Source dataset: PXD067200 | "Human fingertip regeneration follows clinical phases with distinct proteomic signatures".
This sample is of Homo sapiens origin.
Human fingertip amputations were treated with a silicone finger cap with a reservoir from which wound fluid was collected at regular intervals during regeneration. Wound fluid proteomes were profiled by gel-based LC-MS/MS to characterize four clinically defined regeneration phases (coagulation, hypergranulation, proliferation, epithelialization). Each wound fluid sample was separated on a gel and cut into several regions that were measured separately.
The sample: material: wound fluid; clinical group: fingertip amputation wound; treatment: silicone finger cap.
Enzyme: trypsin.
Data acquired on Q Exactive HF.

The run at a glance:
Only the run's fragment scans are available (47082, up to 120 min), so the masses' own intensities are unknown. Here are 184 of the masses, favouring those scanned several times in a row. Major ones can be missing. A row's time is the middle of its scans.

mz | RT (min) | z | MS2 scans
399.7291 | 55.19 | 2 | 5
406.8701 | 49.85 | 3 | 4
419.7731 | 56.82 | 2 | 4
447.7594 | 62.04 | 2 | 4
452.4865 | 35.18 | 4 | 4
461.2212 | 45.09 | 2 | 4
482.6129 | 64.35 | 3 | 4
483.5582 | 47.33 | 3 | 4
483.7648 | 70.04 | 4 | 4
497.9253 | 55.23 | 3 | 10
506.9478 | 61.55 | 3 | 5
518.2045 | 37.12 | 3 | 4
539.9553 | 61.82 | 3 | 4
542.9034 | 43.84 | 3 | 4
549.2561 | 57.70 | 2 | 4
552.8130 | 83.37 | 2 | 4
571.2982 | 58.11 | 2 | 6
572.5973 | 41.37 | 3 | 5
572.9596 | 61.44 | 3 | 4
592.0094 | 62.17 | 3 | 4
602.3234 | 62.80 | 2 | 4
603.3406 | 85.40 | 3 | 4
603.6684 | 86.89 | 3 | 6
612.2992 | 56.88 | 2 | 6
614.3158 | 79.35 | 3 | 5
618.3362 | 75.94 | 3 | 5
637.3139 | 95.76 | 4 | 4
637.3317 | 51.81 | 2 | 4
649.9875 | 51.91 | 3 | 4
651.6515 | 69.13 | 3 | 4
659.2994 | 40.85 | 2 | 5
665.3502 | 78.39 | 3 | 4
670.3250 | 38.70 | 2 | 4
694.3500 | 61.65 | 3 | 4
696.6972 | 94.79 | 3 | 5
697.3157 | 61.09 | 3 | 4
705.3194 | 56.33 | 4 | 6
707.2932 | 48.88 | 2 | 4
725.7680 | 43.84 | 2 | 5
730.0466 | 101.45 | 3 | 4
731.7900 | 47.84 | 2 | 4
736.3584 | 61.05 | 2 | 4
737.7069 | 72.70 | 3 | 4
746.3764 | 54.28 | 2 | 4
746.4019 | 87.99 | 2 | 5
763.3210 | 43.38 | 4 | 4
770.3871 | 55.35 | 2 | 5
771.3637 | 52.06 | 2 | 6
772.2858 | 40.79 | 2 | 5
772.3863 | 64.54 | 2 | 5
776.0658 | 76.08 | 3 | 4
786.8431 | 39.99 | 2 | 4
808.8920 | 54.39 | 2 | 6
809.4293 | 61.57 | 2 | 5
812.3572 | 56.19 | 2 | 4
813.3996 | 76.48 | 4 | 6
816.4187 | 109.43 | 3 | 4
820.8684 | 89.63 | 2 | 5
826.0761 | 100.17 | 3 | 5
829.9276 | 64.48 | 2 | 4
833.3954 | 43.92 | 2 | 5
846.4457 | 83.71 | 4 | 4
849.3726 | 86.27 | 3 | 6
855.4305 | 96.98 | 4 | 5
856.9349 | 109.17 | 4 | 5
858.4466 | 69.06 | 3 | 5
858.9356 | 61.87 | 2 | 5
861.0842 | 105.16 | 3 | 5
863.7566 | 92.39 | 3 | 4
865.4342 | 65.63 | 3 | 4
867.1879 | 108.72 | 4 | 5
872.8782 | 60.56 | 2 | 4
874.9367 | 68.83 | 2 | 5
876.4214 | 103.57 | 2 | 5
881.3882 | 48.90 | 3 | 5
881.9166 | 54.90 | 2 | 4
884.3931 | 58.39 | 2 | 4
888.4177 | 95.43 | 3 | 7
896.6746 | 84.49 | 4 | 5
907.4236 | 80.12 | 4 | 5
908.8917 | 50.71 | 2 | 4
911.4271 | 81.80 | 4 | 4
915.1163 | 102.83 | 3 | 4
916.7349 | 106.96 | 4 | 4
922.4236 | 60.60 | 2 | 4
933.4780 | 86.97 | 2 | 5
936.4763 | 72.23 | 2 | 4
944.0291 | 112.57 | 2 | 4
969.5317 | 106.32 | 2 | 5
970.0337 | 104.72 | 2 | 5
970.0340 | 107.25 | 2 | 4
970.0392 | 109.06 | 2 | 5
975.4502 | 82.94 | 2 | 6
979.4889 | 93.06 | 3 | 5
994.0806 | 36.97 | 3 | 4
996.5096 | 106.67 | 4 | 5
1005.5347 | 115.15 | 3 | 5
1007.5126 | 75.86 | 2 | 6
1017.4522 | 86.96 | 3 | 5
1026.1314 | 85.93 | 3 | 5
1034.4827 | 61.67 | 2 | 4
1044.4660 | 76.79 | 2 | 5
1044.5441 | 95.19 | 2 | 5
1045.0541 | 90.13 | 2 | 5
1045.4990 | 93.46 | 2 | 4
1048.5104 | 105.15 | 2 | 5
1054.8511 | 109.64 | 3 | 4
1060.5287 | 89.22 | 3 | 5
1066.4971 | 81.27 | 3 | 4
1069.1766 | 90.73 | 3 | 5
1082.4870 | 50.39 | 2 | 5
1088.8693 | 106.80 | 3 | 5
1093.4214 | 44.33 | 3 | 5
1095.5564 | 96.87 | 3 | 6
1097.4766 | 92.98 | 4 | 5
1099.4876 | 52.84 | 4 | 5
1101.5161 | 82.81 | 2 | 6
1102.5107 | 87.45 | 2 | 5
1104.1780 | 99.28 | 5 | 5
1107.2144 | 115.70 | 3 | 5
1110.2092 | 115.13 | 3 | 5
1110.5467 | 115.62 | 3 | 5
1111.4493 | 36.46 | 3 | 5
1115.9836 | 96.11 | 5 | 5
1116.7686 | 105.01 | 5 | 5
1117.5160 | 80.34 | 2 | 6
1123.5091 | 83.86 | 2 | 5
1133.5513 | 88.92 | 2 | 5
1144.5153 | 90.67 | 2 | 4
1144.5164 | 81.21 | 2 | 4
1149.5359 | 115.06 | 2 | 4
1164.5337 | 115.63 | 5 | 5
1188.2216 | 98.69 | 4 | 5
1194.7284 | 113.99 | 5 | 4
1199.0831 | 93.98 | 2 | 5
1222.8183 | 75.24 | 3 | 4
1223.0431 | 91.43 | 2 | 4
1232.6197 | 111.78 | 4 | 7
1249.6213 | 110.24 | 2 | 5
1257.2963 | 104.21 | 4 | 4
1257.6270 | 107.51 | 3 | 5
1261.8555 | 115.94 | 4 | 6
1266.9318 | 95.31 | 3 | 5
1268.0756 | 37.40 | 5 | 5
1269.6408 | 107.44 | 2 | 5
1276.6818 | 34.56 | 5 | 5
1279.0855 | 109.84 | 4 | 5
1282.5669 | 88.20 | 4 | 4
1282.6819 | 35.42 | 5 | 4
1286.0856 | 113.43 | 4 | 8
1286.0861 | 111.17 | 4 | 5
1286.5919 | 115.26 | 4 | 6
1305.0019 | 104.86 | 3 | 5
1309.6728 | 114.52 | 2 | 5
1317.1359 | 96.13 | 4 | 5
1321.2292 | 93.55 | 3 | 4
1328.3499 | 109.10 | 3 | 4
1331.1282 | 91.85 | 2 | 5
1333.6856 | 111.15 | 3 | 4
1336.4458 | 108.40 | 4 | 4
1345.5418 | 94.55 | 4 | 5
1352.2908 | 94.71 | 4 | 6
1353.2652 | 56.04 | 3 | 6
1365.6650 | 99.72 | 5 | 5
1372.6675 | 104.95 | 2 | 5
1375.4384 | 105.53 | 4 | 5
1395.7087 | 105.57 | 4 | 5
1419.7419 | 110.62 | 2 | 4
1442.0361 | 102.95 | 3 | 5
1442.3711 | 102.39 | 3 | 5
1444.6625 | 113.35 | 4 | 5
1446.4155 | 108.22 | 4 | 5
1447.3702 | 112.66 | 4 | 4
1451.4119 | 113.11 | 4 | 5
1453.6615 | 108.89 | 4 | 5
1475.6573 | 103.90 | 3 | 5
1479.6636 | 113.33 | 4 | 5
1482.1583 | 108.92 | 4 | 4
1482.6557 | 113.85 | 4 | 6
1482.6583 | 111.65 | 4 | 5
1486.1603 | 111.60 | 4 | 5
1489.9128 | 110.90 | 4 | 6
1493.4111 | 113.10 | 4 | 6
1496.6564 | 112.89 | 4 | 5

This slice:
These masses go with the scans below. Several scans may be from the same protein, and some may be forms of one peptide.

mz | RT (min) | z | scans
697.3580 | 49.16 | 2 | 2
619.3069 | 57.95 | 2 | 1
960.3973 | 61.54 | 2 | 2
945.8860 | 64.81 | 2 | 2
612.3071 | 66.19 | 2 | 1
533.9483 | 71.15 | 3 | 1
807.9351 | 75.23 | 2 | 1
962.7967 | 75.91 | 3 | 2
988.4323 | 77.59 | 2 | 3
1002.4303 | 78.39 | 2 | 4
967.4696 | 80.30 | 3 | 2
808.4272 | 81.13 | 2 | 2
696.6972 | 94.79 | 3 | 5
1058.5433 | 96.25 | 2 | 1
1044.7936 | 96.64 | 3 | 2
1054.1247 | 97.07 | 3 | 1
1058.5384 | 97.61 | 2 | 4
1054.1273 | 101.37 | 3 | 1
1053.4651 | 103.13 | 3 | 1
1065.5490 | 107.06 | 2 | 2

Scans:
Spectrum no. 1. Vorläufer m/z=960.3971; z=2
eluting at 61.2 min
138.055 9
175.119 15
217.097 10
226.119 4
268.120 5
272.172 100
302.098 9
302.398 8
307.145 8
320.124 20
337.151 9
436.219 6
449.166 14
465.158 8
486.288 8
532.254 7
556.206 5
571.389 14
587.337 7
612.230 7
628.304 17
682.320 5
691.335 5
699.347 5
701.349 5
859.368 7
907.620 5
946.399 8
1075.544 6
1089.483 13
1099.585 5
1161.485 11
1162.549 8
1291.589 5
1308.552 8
Ion assignments: y1 175.12, y2 272.17, y6 628.30, y7 699.35, y8 859.37, y9 946.40, y11 1161.49, y12 1308.55, b2 320.12, b3 449.17, b4 612.23, y7-NH3 682.32, int. APG 226.12
Call: (+57.02)-FDEYFSQSC(+57.02)APGSDPR
Match confidence: 55%
Lower-ranked matches: FD(+57.02)EYFSQSC(+57.02)APGSDPR (20%)
The peaks do not settle the modification site.

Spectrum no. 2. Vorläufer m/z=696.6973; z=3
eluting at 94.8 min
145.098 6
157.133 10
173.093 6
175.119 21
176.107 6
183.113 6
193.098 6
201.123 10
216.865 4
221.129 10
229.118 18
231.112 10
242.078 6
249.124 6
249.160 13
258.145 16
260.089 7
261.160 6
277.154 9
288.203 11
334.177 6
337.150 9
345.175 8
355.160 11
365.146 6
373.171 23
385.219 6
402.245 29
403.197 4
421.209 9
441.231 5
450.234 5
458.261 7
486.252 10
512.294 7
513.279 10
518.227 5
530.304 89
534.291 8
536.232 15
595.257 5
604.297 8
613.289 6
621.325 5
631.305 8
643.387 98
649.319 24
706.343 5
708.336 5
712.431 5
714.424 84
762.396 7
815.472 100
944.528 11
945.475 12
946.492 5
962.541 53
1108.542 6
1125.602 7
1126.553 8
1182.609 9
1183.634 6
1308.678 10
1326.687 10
Ion assignments: y1 175.12, y2 288.20, y3 402.25, y4 530.30, y5 643.39, y6 714.42, y7 815.47, y8 962.54, y9 1125.60, y12 1326.69, b2 229.12, b4 373.17, b5 486.25, b6 649.32, b7 762.40, y3-NH3 385.22, y4-H2O 512.29, y4-NH3 513.28, y8-H2O 944.53, y12-H2O 1308.68, b4-H2O 355.16, b6-H2O 631.31, b10-H2O 945.48, a2 201.12, a4 345.18, a5 458.26, a6 621.33, int. TA-CO 145.10, int. TA 173.09, int. FT-CO 221.13, int. FT-H2O 231.11, int. DSG-H2O 242.08, int. FT 249.12, int. LY-CO 249.16, int. SGL 258.15, int. DSG 260.09, int. LY 277.15, int. GLY 334.18, int. GSGY 365.15, int. SGLY 421.21
Call: IDSGLYLGSGYFTAIQNLR
Match confidence: 99%

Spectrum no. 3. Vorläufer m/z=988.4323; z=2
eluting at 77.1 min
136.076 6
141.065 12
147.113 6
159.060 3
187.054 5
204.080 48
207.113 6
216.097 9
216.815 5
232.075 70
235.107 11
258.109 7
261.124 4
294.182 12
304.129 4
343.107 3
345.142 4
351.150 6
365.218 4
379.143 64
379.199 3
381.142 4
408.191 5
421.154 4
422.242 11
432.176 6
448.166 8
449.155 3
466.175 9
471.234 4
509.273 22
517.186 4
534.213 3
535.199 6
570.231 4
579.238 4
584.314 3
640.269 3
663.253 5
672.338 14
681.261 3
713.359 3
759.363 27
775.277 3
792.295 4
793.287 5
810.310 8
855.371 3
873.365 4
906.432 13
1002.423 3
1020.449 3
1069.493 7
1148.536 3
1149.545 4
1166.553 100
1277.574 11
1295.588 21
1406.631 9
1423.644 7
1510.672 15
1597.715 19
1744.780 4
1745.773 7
Ion assignments: y1 147.11, y2 294.18, y3 365.22, y4 422.24, y5 509.27, y6 672.34, y7 759.36, y8 906.43, y9 1069.49, y10 1166.55, y11 1295.59, y12 1423.64, y13 1510.67, y14 1597.72, y15 1744.78, b2 232.08, b3 379.14, b4 466.18, b6 681.26, b7 810.31, y10-H2O 1148.54, y10-NH3 1149.55, y11-H2O 1277.57, y12-NH3 1406.63, b4-H2O 448.17, b5-H2O 535.20, b6-H2O 663.25, b7-H2O 792.30, b7-NH3 793.29, a2 204.08, a3 351.15, int. FS-CO 207.11, int. SQ 216.10, int. FS 235.11, int. QE 258.11, int. PY 261.12, int. SQE 345.14, int. PYF 408.19, Y immonium 136.08, y15 isotope 1745.77
Call: C(+57.02)AFSSQEPYFSYSGAFK
Match confidence: 99%

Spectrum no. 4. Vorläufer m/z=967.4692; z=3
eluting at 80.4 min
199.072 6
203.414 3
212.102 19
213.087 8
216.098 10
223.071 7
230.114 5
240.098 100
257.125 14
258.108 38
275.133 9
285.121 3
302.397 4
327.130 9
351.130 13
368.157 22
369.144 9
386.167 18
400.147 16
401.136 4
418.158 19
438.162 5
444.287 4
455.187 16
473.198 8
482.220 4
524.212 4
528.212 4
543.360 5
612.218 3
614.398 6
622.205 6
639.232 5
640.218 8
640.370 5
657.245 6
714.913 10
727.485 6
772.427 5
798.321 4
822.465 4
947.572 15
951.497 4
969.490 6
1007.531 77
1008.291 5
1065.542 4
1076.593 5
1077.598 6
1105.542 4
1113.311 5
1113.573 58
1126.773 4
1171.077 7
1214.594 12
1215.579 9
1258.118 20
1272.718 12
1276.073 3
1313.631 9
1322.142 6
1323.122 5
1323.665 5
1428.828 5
Ion assignments: y4 444.29, y5 543.36, y6 614.40, y7 727.49, y9 947.57, y10 1076.59, y12 1272.72, y13 1428.83, y13^2+ 714.91, y14^2+ 772.43, y18^2+ 1007.53, y20^2+ 1113.57, y21^2+ 1171.08, y22^2+ 1214.59, y23^2+ 1258.12, y24^2+ 1322.14, b2 258.11, b3 386.17, b4 473.20, y24-NH3^2+ 1313.63, b2-H2O 240.10, b3-H2O 368.16, b3-NH3 369.14, b4-H2O 455.19, b6-H2O 657.25, a2 230.11, int. PN 212.10, int. DP 213.09, int. QS 216.10, int. QQ 257.13, int. DPN 327.13, int. QSSD 418.16, y10 isotope 1077.60
Call: (+42.01)-SQQSSDPDPNC(+57.02)VDRPVEGYLAVAVVR
Match confidence: 90%

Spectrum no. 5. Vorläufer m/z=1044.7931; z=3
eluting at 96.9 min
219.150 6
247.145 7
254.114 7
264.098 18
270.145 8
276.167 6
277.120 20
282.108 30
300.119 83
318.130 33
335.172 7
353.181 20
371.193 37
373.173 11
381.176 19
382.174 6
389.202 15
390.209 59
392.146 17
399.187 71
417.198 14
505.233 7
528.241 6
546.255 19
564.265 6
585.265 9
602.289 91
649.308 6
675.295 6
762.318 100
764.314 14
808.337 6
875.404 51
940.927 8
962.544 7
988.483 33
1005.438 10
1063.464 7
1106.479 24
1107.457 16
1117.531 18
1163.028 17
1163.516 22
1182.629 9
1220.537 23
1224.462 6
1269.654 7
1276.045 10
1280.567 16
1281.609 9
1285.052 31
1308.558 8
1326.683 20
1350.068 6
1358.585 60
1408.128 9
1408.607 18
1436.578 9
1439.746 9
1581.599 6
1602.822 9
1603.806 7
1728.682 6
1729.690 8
Ion assignments: y2 276.17, y3 390.21, y4 505.23, y5 602.29, y6 762.32, y7 875.40, y8 988.48, y9 1117.53, y15^2+ 940.93, y16^2+ 1005.44, y18^2+ 1106.48, y19^2+ 1163.03, y20^2+ 1220.54, y21^2+ 1285.05, y22^2+ 1358.59, y23^2+ 1408.13, b3 318.13, b4 417.20, b5 564.27, b7 808.34, y5-NH3 585.27, y21-H2O^2+ 1276.05, y22-NH3^2+ 1350.07, b3-H2O 300.12, b4-H2O 399.19, b5-H2O 546.26, b6-H2O 675.30, a4 389.20, int. VF-CO 219.15, int. VF 247.15, int. FE 277.12, int. FED 392.15
Call: ESTVFEDLSDEAERDEYELLC(+57.02)PDNTR
Match confidence: 99%

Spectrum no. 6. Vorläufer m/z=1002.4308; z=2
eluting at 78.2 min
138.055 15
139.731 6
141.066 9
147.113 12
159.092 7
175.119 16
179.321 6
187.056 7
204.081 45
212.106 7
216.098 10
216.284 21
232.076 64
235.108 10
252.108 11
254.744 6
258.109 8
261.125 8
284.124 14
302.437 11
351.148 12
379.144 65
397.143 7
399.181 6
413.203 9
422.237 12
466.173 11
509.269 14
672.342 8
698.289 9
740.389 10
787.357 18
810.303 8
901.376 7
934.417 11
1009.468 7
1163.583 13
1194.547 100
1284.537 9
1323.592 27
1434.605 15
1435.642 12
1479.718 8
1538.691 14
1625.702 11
Relative to scan 3, this peptide measures about 28.00 Da heavier. The peaks in common include scan 3's b2, b3, b4, b7, y1, y4, y5 and y6. Moved by the same mass: that scan's y7 to 787.36, y8 to 934.42, y10 to 1194.55, y11 to 1323.59, y13 to 1538.69.
Ion assignments: y1 147.11, y4 422.24, y5 509.27, y6 672.34, y7 787.36, y8 934.42, y10 1194.55, y11 1323.59, y13 1538.69, y14 1625.70, b2 232.08, b3 379.14, b4 466.17, b7 810.30, y12-NH3 1434.61, a2 204.08, a3 351.15, int. SQ 216.10, int. FS 235.11, int. QE 258.11, int. PY 261.13
Call: C(+57.02)AFSSQEPYFS(+27.99)YSGAFK
Match confidence: 90%

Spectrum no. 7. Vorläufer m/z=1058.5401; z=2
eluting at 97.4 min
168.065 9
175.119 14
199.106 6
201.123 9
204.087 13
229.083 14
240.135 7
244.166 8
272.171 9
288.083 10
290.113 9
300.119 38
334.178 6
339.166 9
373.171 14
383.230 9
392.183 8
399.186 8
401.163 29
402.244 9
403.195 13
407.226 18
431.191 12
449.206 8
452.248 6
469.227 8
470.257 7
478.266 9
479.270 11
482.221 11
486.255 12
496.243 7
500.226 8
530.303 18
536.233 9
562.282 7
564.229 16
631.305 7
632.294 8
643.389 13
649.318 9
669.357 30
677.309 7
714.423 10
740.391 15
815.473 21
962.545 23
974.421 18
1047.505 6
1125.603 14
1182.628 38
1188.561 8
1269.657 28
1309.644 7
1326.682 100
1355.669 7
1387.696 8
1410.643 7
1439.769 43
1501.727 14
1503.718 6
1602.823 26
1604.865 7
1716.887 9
Against scan 2, this peptide measures about 28.00 Da heavier. The peaks in common include scan 2's y3, y4, y5, y6, y7, y8, y9 and y12. Shifted by that mass: that scan's b4 to 401.16, b6 to 677.31.
Ion assignments: y1 175.12, y3 402.24, y4 530.30, y5 643.39, y6 714.42, y7 815.47, y8 962.55, y9 1125.60, y10 1182.63, y11 1269.66, y12 1326.68, y13 1439.77, y14 1602.82, b4 401.16, b6 677.31, y12-NH3 1309.64, b5-H2O 496.24, a2 201.12, a4 373.17, a6 649.32, int. DS(+27.99)G 288.08, int. GLY 334.18, int. S(+27.99)GLY 449.21
Call: IDS(+27.99)GLYLGSGYFTAIQNLR
Match confidence: 55%
Lower-ranked matches: (+27.99)-IDSGLYLGSGYFTAIQNLR (20%)
The peaks do not settle the modification site.

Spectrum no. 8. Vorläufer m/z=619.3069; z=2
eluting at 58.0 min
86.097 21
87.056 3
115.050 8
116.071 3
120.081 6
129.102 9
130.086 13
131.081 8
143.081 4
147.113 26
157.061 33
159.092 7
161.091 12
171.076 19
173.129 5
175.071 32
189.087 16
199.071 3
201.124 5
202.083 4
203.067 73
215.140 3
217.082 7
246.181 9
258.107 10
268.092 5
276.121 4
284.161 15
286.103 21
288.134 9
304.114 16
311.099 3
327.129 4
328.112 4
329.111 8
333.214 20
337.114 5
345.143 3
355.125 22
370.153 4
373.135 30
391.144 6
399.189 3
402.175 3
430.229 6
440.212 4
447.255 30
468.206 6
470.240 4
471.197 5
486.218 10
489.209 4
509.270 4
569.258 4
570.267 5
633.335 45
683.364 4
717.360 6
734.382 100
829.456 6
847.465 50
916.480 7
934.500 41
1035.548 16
Ion assignments: y1 147.11, y2 246.18, y3 333.21, y4 447.26, y5 633.34, y6 734.38, y7 847.47, y8 934.50, y9 1035.55, b2 203.07, b3 304.11, b4 391.14, y1-H2O 129.10, y1-NH3 130.09, y4-NH3 430.23, y6-NH3 717.36, y7-H2O 829.46, y8-H2O 916.48, y9-H2O^2+ 509.27, b3-H2O 286.10, b4-H2O 373.14, b5-H2O 486.22, a2 175.07, a3 276.12, int. TS-CO 161.09, int. TS-H2O 171.08, int. SL-CO 173.13, int. TS 189.09, int. DT-H2O 199.07, int. SL 201.12, int. NS 202.08, int. LT 215.14, int. DT 217.08, int. TW 288.13, int. TWN 402.18, int. TWNS 489.21, L/I immonium 86.10, N immonium 87.06, W immonium 159.09
Call: SDTSLTWNSVK
Match confidence: 99%

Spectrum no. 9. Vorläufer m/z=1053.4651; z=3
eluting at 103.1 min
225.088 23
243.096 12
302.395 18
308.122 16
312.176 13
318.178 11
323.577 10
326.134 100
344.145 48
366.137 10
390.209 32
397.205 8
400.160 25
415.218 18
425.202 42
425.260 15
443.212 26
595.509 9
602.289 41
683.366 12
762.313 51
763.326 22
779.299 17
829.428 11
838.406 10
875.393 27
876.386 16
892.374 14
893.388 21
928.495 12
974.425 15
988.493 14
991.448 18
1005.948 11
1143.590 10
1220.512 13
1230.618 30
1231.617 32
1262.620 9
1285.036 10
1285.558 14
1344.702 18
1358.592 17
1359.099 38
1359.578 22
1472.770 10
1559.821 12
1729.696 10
Ion assignments: y3 390.21, y5 602.29, y6 762.31, y7 875.39, y8 988.49, y20^2+ 1220.51, y21^2+ 1285.04, y22^2+ 1358.59, b2 243.10, b3 344.15, b4 443.21, b2-H2O 225.09, b3-H2O 326.13, b4-H2O 425.20, a4 415.22, y22^2+ isotope 1359.10
Call: (+26.02)-ESTVFEDLSDEAERDEYELLC(+57.02)PDNTR
Match confidence: 40%

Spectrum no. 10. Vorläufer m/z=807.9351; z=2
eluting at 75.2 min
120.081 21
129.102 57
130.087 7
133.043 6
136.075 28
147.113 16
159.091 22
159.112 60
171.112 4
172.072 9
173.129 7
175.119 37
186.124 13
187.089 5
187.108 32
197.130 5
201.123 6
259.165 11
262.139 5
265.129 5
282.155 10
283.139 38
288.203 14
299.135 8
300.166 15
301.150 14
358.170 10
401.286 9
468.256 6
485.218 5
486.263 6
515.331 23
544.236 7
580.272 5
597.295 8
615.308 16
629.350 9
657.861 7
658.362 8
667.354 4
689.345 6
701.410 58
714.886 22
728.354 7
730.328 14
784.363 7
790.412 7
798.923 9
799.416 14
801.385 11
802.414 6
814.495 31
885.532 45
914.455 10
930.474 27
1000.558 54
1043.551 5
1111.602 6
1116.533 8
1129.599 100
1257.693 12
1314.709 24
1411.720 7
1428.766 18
Ion assignments: y1 175.12, y2 288.20, y3 401.29, y4 515.33, y5 701.41, y6 814.50, y7 885.53, y8 1000.56, y9 1129.60, y10 1257.69, y10^2+ 629.35, y11 1314.71, y11^2+ 657.86, y12 1428.77, y12^2+ 714.89, b2 187.11, b3 301.15, b4 358.17, b5 486.26, b6 615.31, b7 730.33, b8 801.39, b9 914.46, y9-H2O 1111.60, y12-NH3 1411.72, b3-H2O 283.14, b5-H2O 468.26, b6-H2O 597.30, a2 159.11, prec-H2O^2+ 798.92, prec-NH3^2+ 799.42, int. NG 172.07, int. GK 186.12, int. NGK 300.17, W immonium 159.09, y11^2+ isotope 658.36
Call: SVNGKEDAIWNLLR
Match confidence: 99%

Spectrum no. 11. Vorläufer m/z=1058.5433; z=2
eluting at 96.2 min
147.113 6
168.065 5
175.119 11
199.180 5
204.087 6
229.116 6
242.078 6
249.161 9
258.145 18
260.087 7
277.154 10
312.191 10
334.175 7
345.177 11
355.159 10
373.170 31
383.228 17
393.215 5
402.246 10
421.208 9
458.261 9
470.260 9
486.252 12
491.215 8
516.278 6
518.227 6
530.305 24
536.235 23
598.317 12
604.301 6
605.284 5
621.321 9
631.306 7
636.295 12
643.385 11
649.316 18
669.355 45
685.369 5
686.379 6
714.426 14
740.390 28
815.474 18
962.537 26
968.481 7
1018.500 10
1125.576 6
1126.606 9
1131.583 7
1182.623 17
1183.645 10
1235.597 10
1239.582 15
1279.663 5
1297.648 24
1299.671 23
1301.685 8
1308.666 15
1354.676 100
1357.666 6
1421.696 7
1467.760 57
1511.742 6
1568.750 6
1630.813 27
Compared with scan 2, this peptide measures about 28.00 Da heavier. The peaks in common include that scan's b6, y1, y3, y4, y5, y6, y7 and y8. Moved by the same mass: scan 2's y12 to 1354.68.
Ion assignments: y1 175.12, y3 402.25, y4 530.31, y5 643.39, y6 714.43, y7 815.47, y8 962.54, y10 1182.62, y11 1297.65, y12 1354.68, y13 1467.76, y14 1630.81, b2 229.12, b4 373.17, b5 486.25, b6 649.32, y11-H2O 1279.66, b4-H2O 355.16, b6-H2O 631.31, b15-H2O 1568.75, a4 345.18, a5 458.26, a6 621.32, int. DSG-H2O 242.08, int. LY-CO 249.16, int. SGL 258.15, int. DSG 260.09, int. LY 277.15, int. GLY 334.18, int. SGLY 421.21
Call: IDSGLYLGS(+27.99)GYFTAIQNLR
Match confidence: 90%

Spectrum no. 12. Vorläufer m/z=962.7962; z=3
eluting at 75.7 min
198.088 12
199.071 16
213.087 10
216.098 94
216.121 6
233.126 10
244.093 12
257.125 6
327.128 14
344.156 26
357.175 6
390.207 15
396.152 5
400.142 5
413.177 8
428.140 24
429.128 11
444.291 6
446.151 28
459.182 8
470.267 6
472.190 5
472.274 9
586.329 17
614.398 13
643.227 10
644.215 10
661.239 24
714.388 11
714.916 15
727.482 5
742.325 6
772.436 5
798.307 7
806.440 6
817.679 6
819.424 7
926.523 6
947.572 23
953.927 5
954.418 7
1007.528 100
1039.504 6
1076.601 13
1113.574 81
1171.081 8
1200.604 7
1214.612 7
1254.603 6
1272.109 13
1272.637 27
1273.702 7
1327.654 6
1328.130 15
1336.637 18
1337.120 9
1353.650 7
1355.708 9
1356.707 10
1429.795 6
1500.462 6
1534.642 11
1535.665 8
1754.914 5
Compared with scan 4, this peptide measures about 14.02 Da lighter. Recurring here: scan 4's y9, y10, y13^2+, y14^2+, y18^2+, y20^2+, y21^2+ and y22^2+. Moved by the same mass: scan 4's b4 to 459.18.
Ion assignments: y4 444.29, y6 614.40, y7 727.48, y9 947.57, y10 1076.60, y13^2+ 714.92, y14^2+ 772.44, y18^2+ 1007.53, y20^2+ 1113.57, y21^2+ 1171.08, y22^2+ 1214.61, y23^2+ 1272.11, b2 216.10, b3 344.16, b4 459.18, b6 661.24, b2-H2O 198.09, b2-NH3 199.07, b3-NH3 327.13, b6-H2O 643.23, b6-NH3 644.22, int. DP 213.09, int. QS(+27.99) 244.09, int. QQ 257.13, int. QS(+27.99)SD 446.15, int. PNC(+57.02)VDR 742.33
Call: SQQS(+27.99)SDPDPNC(+57.02)VDRPVEGYLAVAVVR
Match confidence: 70%
Lower-ranked matches: SQQSS(+27.99)DPDPNC(+57.02)VDRPVEGYLAVAVVR (20%)
The peaks do not settle the modification site.

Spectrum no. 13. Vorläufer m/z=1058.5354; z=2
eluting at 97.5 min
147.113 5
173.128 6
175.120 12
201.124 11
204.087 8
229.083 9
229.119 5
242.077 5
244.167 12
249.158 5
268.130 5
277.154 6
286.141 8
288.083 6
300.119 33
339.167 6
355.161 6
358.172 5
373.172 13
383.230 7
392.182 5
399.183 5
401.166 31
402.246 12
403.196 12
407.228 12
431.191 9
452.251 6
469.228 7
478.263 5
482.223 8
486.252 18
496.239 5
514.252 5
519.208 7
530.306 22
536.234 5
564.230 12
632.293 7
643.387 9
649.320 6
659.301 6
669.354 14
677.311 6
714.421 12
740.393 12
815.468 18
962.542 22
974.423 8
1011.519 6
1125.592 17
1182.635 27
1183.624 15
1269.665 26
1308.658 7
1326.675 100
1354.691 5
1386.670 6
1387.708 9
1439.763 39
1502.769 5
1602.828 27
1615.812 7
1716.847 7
Same precursor as scan 11. A modification may sit on another residue here, which would move the fragments between the two sites. Recurring here: scan 11's y1, y3, y4, y5, y6, y7, y8 and y10.
Ion assignments: y1 175.12, y3 402.25, y4 530.31, y5 643.39, y6 714.42, y7 815.47, y8 962.54, y9 1125.59, y10 1182.64, y11 1269.67, y12 1326.68, y13 1439.76, y14 1602.83, b2 229.12, b4 401.17, b5 514.25, b6 677.31, y12-H2O 1308.66, b5-H2O 496.24, b6-H2O 659.30, a2 201.12, a4 373.17, a5 486.25, a6 649.32, int. LY-CO 249.16, int. S(+27.99)GL-H2O 268.13, int. LY 277.15, int. S(+27.99)GL 286.14, int. DS(+27.99)G 288.08
Call: IDS(+27.99)GLYLGSGYFTAIQNLR
Match confidence: 65%

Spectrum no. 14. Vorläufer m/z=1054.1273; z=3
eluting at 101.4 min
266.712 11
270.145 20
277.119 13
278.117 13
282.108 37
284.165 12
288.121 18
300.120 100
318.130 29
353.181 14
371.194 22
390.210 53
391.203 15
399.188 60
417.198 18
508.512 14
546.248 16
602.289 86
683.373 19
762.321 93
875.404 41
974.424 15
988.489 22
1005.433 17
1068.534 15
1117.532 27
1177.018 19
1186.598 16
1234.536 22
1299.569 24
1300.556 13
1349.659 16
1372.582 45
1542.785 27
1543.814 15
Ion assignments: y3 390.21, y5 602.29, y6 762.32, y7 875.40, y8 988.49, y9 1117.53, y19^2+ 1177.02, y20^2+ 1234.54, y22^2+ 1372.58, b3 318.13, b4 417.20, b3-H2O 300.12, b4-H2O 399.19, int. FE 277.12
Call: ESTVFEDLS(+27.99)DEAERDEYELLC(+57.02)PDNTR
Match confidence: 35%

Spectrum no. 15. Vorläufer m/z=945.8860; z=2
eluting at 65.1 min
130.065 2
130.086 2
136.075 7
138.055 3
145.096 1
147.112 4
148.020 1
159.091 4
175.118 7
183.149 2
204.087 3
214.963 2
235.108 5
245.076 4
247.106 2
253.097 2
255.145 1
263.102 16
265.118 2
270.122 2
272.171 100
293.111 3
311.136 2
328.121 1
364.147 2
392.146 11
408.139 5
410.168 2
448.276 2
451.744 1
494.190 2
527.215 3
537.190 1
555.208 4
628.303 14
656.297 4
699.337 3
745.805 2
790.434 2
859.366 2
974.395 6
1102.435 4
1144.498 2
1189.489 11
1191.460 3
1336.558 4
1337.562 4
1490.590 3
Ion assignments: y1 175.12, y2 272.17, y6 628.30, y7 699.34, y8 859.37, y9 974.40, y11 1189.49, y12 1336.56, b2 263.10, b3 392.15, b4 555.21, y2-NH3 255.15, b4-H2O 537.19, a2 235.11, a3 364.15, a4 527.22, int. DE 245.08, int. EY-CO 265.12, int. EY 293.11, int. YF 311.14, int. DEY 408.14, Y immonium 136.08, y12 isotope 1337.56
Call: FDEYFSQS(+27.99)C(+57.02)APGSDPR
Match confidence: 90%

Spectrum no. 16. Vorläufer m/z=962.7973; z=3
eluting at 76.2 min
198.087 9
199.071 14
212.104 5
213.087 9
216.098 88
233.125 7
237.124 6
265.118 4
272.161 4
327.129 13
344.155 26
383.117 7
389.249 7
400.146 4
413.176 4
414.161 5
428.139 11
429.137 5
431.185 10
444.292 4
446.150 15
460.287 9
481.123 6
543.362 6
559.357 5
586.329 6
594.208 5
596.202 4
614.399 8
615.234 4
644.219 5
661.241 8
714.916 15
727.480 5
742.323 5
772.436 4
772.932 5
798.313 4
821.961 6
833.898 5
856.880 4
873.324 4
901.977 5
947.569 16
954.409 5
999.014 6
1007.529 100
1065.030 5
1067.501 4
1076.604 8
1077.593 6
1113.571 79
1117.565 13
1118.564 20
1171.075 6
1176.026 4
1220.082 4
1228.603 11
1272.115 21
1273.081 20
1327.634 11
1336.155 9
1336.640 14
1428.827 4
Relative to scan 4, this peptide measures about 14.02 Da lighter. Shared peaks include scan 4's y9, y10, y13, y13^2+, y14^2+, y18^2+, y20^2+ and y21^2+.
Ion assignments: y4 444.29, y5 543.36, y6 614.40, y7 727.48, y9 947.57, y10 1076.60, y13 1428.83, y13^2+ 714.92, y14^2+ 772.44, y15^2+ 821.96, y16^2+ 901.98, y18^2+ 1007.53, y19^2+ 1065.03, y20^2+ 1113.57, y21^2+ 1171.08, y22^2+ 1228.60, y23^2+ 1272.12, y24^2+ 1336.16, b2 216.10, b3 344.16, b4 431.19, b6 661.24, b8 873.32, y18-NH3^2+ 999.01, y22-NH3^2+ 1220.08, y24-NH3^2+ 1327.63, b2-H2O 198.09, b2-NH3 199.07, b3-NH3 327.13, b4-H2O 413.18, b4-NH3 414.16, b6-NH3 644.22, int. PN 212.10, int. DP 213.09, int. QSS(+27.99)D 446.15, int. PNC(+57.02)VDR 742.32, y14^2+ isotope 772.93
Call: SQQSS(+27.99)DPDPNC(+57.02)VDRPVEGYLAVAVVR
Match confidence: 90%

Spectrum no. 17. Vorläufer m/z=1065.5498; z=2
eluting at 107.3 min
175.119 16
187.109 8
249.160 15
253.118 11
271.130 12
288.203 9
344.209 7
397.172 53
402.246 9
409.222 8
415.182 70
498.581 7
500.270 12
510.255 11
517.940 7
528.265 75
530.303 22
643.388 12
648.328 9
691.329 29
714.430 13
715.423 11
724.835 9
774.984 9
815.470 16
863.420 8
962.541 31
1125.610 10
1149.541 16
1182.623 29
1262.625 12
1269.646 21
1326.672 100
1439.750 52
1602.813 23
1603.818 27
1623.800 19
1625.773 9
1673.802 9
Relative to scan 2, this peptide measures about 42.01 Da heavier. The peaks in common include that scan's y3, y4, y5, y6, y7, y8, y9 and y12. Shifted by that mass: that scan's b2 to 271.13, b4 to 415.18, b5 to 528.27, b6 to 691.33.
Ion assignments: y1 175.12, y2 288.20, y3 402.25, y4 530.30, y5 643.39, y6 714.43, y7 815.47, y8 962.54, y9 1125.61, y10 1182.62, y11 1269.65, y12 1326.67, y13 1439.75, y14 1602.81, b2 271.13, b4 415.18, b5 528.27, b6 691.33, b2-H2O 253.12, b4-H2O 397.17, b5-H2O 510.26, a5 500.27, y14 isotope 1603.82
Call: (+42.01)-IDSGLYLGSGYFTAIQNLR
Match confidence: 90%

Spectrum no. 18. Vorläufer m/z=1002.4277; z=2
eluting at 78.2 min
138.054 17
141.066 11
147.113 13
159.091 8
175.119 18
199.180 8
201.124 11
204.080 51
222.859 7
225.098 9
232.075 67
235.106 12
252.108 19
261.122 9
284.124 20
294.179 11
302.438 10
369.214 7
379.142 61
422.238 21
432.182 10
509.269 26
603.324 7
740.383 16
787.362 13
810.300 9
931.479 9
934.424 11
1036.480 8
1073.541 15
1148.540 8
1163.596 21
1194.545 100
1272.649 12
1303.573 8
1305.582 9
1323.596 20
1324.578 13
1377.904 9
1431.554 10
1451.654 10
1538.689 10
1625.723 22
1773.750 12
The same precursor as scan 6 and at about the same time. The peaks in common include scan 6's y4, y5, y7, y8, y10, y11, y13 and y14.
Ion assignments: y1 147.11, y2 294.18, y4 422.24, y5 509.27, y7 787.36, y8 934.42, y10 1194.55, y11 1323.60, y12 1451.65, y13 1538.69, y14 1625.72, b2 232.08, b3 379.14, b7 810.30, y11-H2O 1305.58, a2 204.08, int. FS 235.11, int. PY 261.12
Call: C(+57.02)AFSSQEPYFS(+27.99)YSGAFK
Match confidence: 85%

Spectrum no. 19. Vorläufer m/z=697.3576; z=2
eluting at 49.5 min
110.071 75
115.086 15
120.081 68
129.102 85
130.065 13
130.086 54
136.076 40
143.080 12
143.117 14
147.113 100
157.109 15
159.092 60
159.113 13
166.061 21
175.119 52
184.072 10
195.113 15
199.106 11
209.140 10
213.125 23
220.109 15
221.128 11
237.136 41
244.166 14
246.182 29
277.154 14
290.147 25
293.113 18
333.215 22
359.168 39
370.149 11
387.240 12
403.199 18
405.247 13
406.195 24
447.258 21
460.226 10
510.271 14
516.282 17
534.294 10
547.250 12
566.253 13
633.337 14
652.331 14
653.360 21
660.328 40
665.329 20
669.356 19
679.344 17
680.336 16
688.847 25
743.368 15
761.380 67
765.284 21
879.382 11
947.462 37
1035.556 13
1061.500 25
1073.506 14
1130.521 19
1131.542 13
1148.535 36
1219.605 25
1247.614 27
Against scan 8, this peptide measures about 156.10 Da heavier. The peaks in common include scan 8's y1, y2, y3, y4, y5 and y9. Moved by the same mass: that scan's b2 to 359.17 (b3 here), b4 to 547.25 (b5 here).
Ion assignments: y1 147.11, y2 246.18, y3 333.22, y4 447.26, y5 633.34, y9 1035.56, b3 359.17, b5 547.25, b6 660.33, b7 761.38, b8 947.46, b9 1061.50, b10 1148.54, b11 1247.61, y1-H2O 129.10, y1-NH3 130.09, y11-H2O 1219.61, b7-H2O 743.37, b10-H2O 1130.52, b10-NH3^2+ 566.25, prec-NH3^2+ 688.85, W immonium 159.09
Call: RSDTSLTWNSVK
Match confidence: 99%

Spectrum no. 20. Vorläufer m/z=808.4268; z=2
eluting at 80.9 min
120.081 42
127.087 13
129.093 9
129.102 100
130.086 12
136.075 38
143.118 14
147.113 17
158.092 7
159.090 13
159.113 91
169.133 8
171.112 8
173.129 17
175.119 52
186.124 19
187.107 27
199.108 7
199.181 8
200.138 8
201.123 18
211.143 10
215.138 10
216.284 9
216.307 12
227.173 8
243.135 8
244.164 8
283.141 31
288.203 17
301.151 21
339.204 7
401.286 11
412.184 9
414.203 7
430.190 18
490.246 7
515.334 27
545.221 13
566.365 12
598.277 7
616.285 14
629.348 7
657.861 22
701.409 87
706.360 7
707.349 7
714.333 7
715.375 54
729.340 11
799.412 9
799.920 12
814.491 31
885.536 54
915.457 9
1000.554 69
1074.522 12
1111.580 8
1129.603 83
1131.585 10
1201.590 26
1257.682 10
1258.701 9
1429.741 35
Against scan 10, the neutral mass is about 0.98 Da heavier. The peaks in common include scan 10's y5, y6, y7, y8, y9, y10, y10^2+ and y11^2+. Moved by the same mass, divided by the ion's charge: that scan's b6 to 616.29, b9 to 915.46, y12 to 1429.74, y12^2+ to 715.38.
Ion assignments: y1 175.12, y2 288.20, y3 401.29, y4 515.33, y5 701.41, y6 814.49, y7 885.54, y8 1000.55, y9 1129.60, y10 1257.68, y10^2+ 629.35, y11^2+ 657.86, y12 1429.74, y12^2+ 715.38, b2 187.11, b6 616.29, b9 915.46, y1-NH3 158.09, y9-H2O 1111.58, y12-H2O^2+ 706.36, b6-H2O 598.28, a2 159.11, prec-H2O^2+ 799.41, prec-NH3^2+ 799.92, int. GK 186.12, int. LL-CO 199.18, int. LL 227.17, int. N(+0.98)GK 301.15, int. N(+0.98)GKE 430.19, W immonium 159.09
Call: SVN(+0.98)GKEDAIWNLLR
Match confidence: 95%

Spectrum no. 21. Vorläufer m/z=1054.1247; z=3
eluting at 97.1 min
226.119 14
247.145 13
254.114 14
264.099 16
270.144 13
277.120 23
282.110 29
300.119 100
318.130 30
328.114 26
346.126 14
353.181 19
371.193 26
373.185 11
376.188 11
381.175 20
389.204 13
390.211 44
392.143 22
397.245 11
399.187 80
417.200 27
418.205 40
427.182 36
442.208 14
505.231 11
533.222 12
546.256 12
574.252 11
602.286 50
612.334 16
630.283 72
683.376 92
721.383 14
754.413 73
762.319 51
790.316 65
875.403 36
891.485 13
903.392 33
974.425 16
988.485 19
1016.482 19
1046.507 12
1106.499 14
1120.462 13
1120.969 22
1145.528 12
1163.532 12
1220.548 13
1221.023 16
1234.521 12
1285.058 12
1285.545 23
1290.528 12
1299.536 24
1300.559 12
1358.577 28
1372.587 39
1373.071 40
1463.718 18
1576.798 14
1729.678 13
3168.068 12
Ion assignments: no assignments
Call: unassigned

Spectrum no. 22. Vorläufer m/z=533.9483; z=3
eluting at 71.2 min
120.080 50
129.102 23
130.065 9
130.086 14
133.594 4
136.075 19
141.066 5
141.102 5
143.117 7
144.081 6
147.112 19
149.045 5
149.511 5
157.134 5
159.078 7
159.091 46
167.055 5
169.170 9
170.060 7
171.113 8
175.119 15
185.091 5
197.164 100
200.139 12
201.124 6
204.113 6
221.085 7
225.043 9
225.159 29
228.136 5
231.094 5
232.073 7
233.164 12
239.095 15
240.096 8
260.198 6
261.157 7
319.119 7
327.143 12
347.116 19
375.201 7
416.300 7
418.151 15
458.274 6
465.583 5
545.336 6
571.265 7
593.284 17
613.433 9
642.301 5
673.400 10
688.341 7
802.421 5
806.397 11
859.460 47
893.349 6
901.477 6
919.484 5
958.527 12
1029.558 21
Ion assignments: y1 147.11, y3 416.30, y4 545.34, y5 673.40, y7 859.46, y8 958.53, y9 1029.56, y11^2+ 688.34, b2 225.16, b4 571.27, b5 642.30, y1-H2O 129.10, y1-NH3 130.09, y3-NH3^2+ 200.14, a2 197.16, int. AV-CO 143.12, int. AV 171.11, int. AVG 228.14, int. C(+57.02)A 232.07, int. WC(+57.02)-CO 319.12, int. WC(+57.02) 347.12, int. WC(+57.02)A 418.15, W immonium 159.09
Call: (+26.02)-VVWC(+57.02)AVGEQELRK
Match confidence: 85%

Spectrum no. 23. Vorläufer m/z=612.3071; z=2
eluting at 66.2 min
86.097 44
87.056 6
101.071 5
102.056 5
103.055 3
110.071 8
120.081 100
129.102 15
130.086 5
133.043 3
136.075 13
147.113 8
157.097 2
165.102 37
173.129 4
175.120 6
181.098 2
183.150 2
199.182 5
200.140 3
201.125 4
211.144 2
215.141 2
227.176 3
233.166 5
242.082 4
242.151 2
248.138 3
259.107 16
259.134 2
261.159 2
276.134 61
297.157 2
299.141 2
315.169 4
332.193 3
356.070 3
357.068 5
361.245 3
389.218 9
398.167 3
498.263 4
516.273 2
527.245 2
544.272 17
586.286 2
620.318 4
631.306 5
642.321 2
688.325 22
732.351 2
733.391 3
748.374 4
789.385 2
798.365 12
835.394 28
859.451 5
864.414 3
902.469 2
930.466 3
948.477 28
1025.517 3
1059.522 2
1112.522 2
Ion assignments: y1 147.11, y3 332.19, y5 544.27, y6 631.31, y7 688.33, y8 835.39, y9 948.48, b2 276.13, b3 389.22, y1-H2O 129.10, y1-NH3 130.09, y3-NH3 315.17, y5-NH3 527.25, y9-H2O 930.47, b2-NH3 259.11, a2 248.14, int. LF-CO 233.17, int. QL 242.15, int. LF 261.16, int. PS(+27.99)GQ 398.17, L/I immonium 86.10, Q immonium 101.07, F immonium 120.08
Call: FQLFGSPS(+27.99)GQK
Match confidence: 85%

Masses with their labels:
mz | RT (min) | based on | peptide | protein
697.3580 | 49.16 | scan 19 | RSDTSLTWNSVK | LTF
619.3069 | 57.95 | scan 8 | SDTSLTWNSVK | LTF
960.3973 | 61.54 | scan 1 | (+57.02)-FDEYFSQSC(+57.02)APGSDPR (uncertain) | LTF, if the peptide is right
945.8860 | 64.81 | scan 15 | FDEYFSQS(+27.99)C(+57.02)APGSDPR | LTF
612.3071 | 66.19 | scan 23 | FQLFGSPS(+27.99)GQK | LTF
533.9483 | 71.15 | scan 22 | (+26.02)-VVWC(+57.02)AVGEQELRK | LTF
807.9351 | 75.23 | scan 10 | SVNGKEDAIWNLLR | LTF
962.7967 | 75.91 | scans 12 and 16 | SQQSS(+27.99)DPDPNC(+57.02)VDRPVEGYLAVAVVR | LTF
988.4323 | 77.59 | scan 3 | C(+57.02)AFSSQEPYFSYSGAFK | LTF
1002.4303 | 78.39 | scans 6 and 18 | C(+57.02)AFSSQEPYFS(+27.99)YSGAFK | LTF
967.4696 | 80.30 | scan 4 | (+42.01)-SQQSSDPDPNC(+57.02)VDRPVEGYLAVAVVR | LTF
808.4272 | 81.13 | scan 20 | SVN(+0.98)GKEDAIWNLLR | LTF
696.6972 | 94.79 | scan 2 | IDSGLYLGSGYFTAIQNLR | LTF
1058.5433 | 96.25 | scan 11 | IDSGLYLGS(+27.99)GYFTAIQNLR | LTF
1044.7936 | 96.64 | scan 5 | ESTVFEDLSDEAERDEYELLC(+57.02)PDNTR | LTF
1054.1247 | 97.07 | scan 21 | unknown | -
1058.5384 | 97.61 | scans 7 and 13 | IDS(+27.99)GLYLGSGYFTAIQNLR (uncertain) | LTF, if the peptide is right
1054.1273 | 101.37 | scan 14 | ESTVFEDLS(+27.99)DEAERDEYELLC(+57.02)PDNTR (only a guess) | LTF, if the peptide is right
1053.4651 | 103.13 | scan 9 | (+26.02)-ESTVFEDLSDEAERDEYELLC(+57.02)PDNTR (only a guess) | LTF, if the peptide is right
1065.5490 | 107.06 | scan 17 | (+42.01)-IDSGLYLGSGYFTAIQNLR | LTF

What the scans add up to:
- Scans 2, 3, 4, 5, 6, 8, 10, 11, 12, 15, 16, 17, 18, 19, 20, 22 and 23: 10 peptides of Lactotransferrin (LTF, P02788). These scans cover residues 200-216, 230-255, 278-291, 305-315, 333-351, 364-376, 436-473 and 504-519 of its 710 residues. Scans 1, 7, 9, 13 and 14 may belong here too.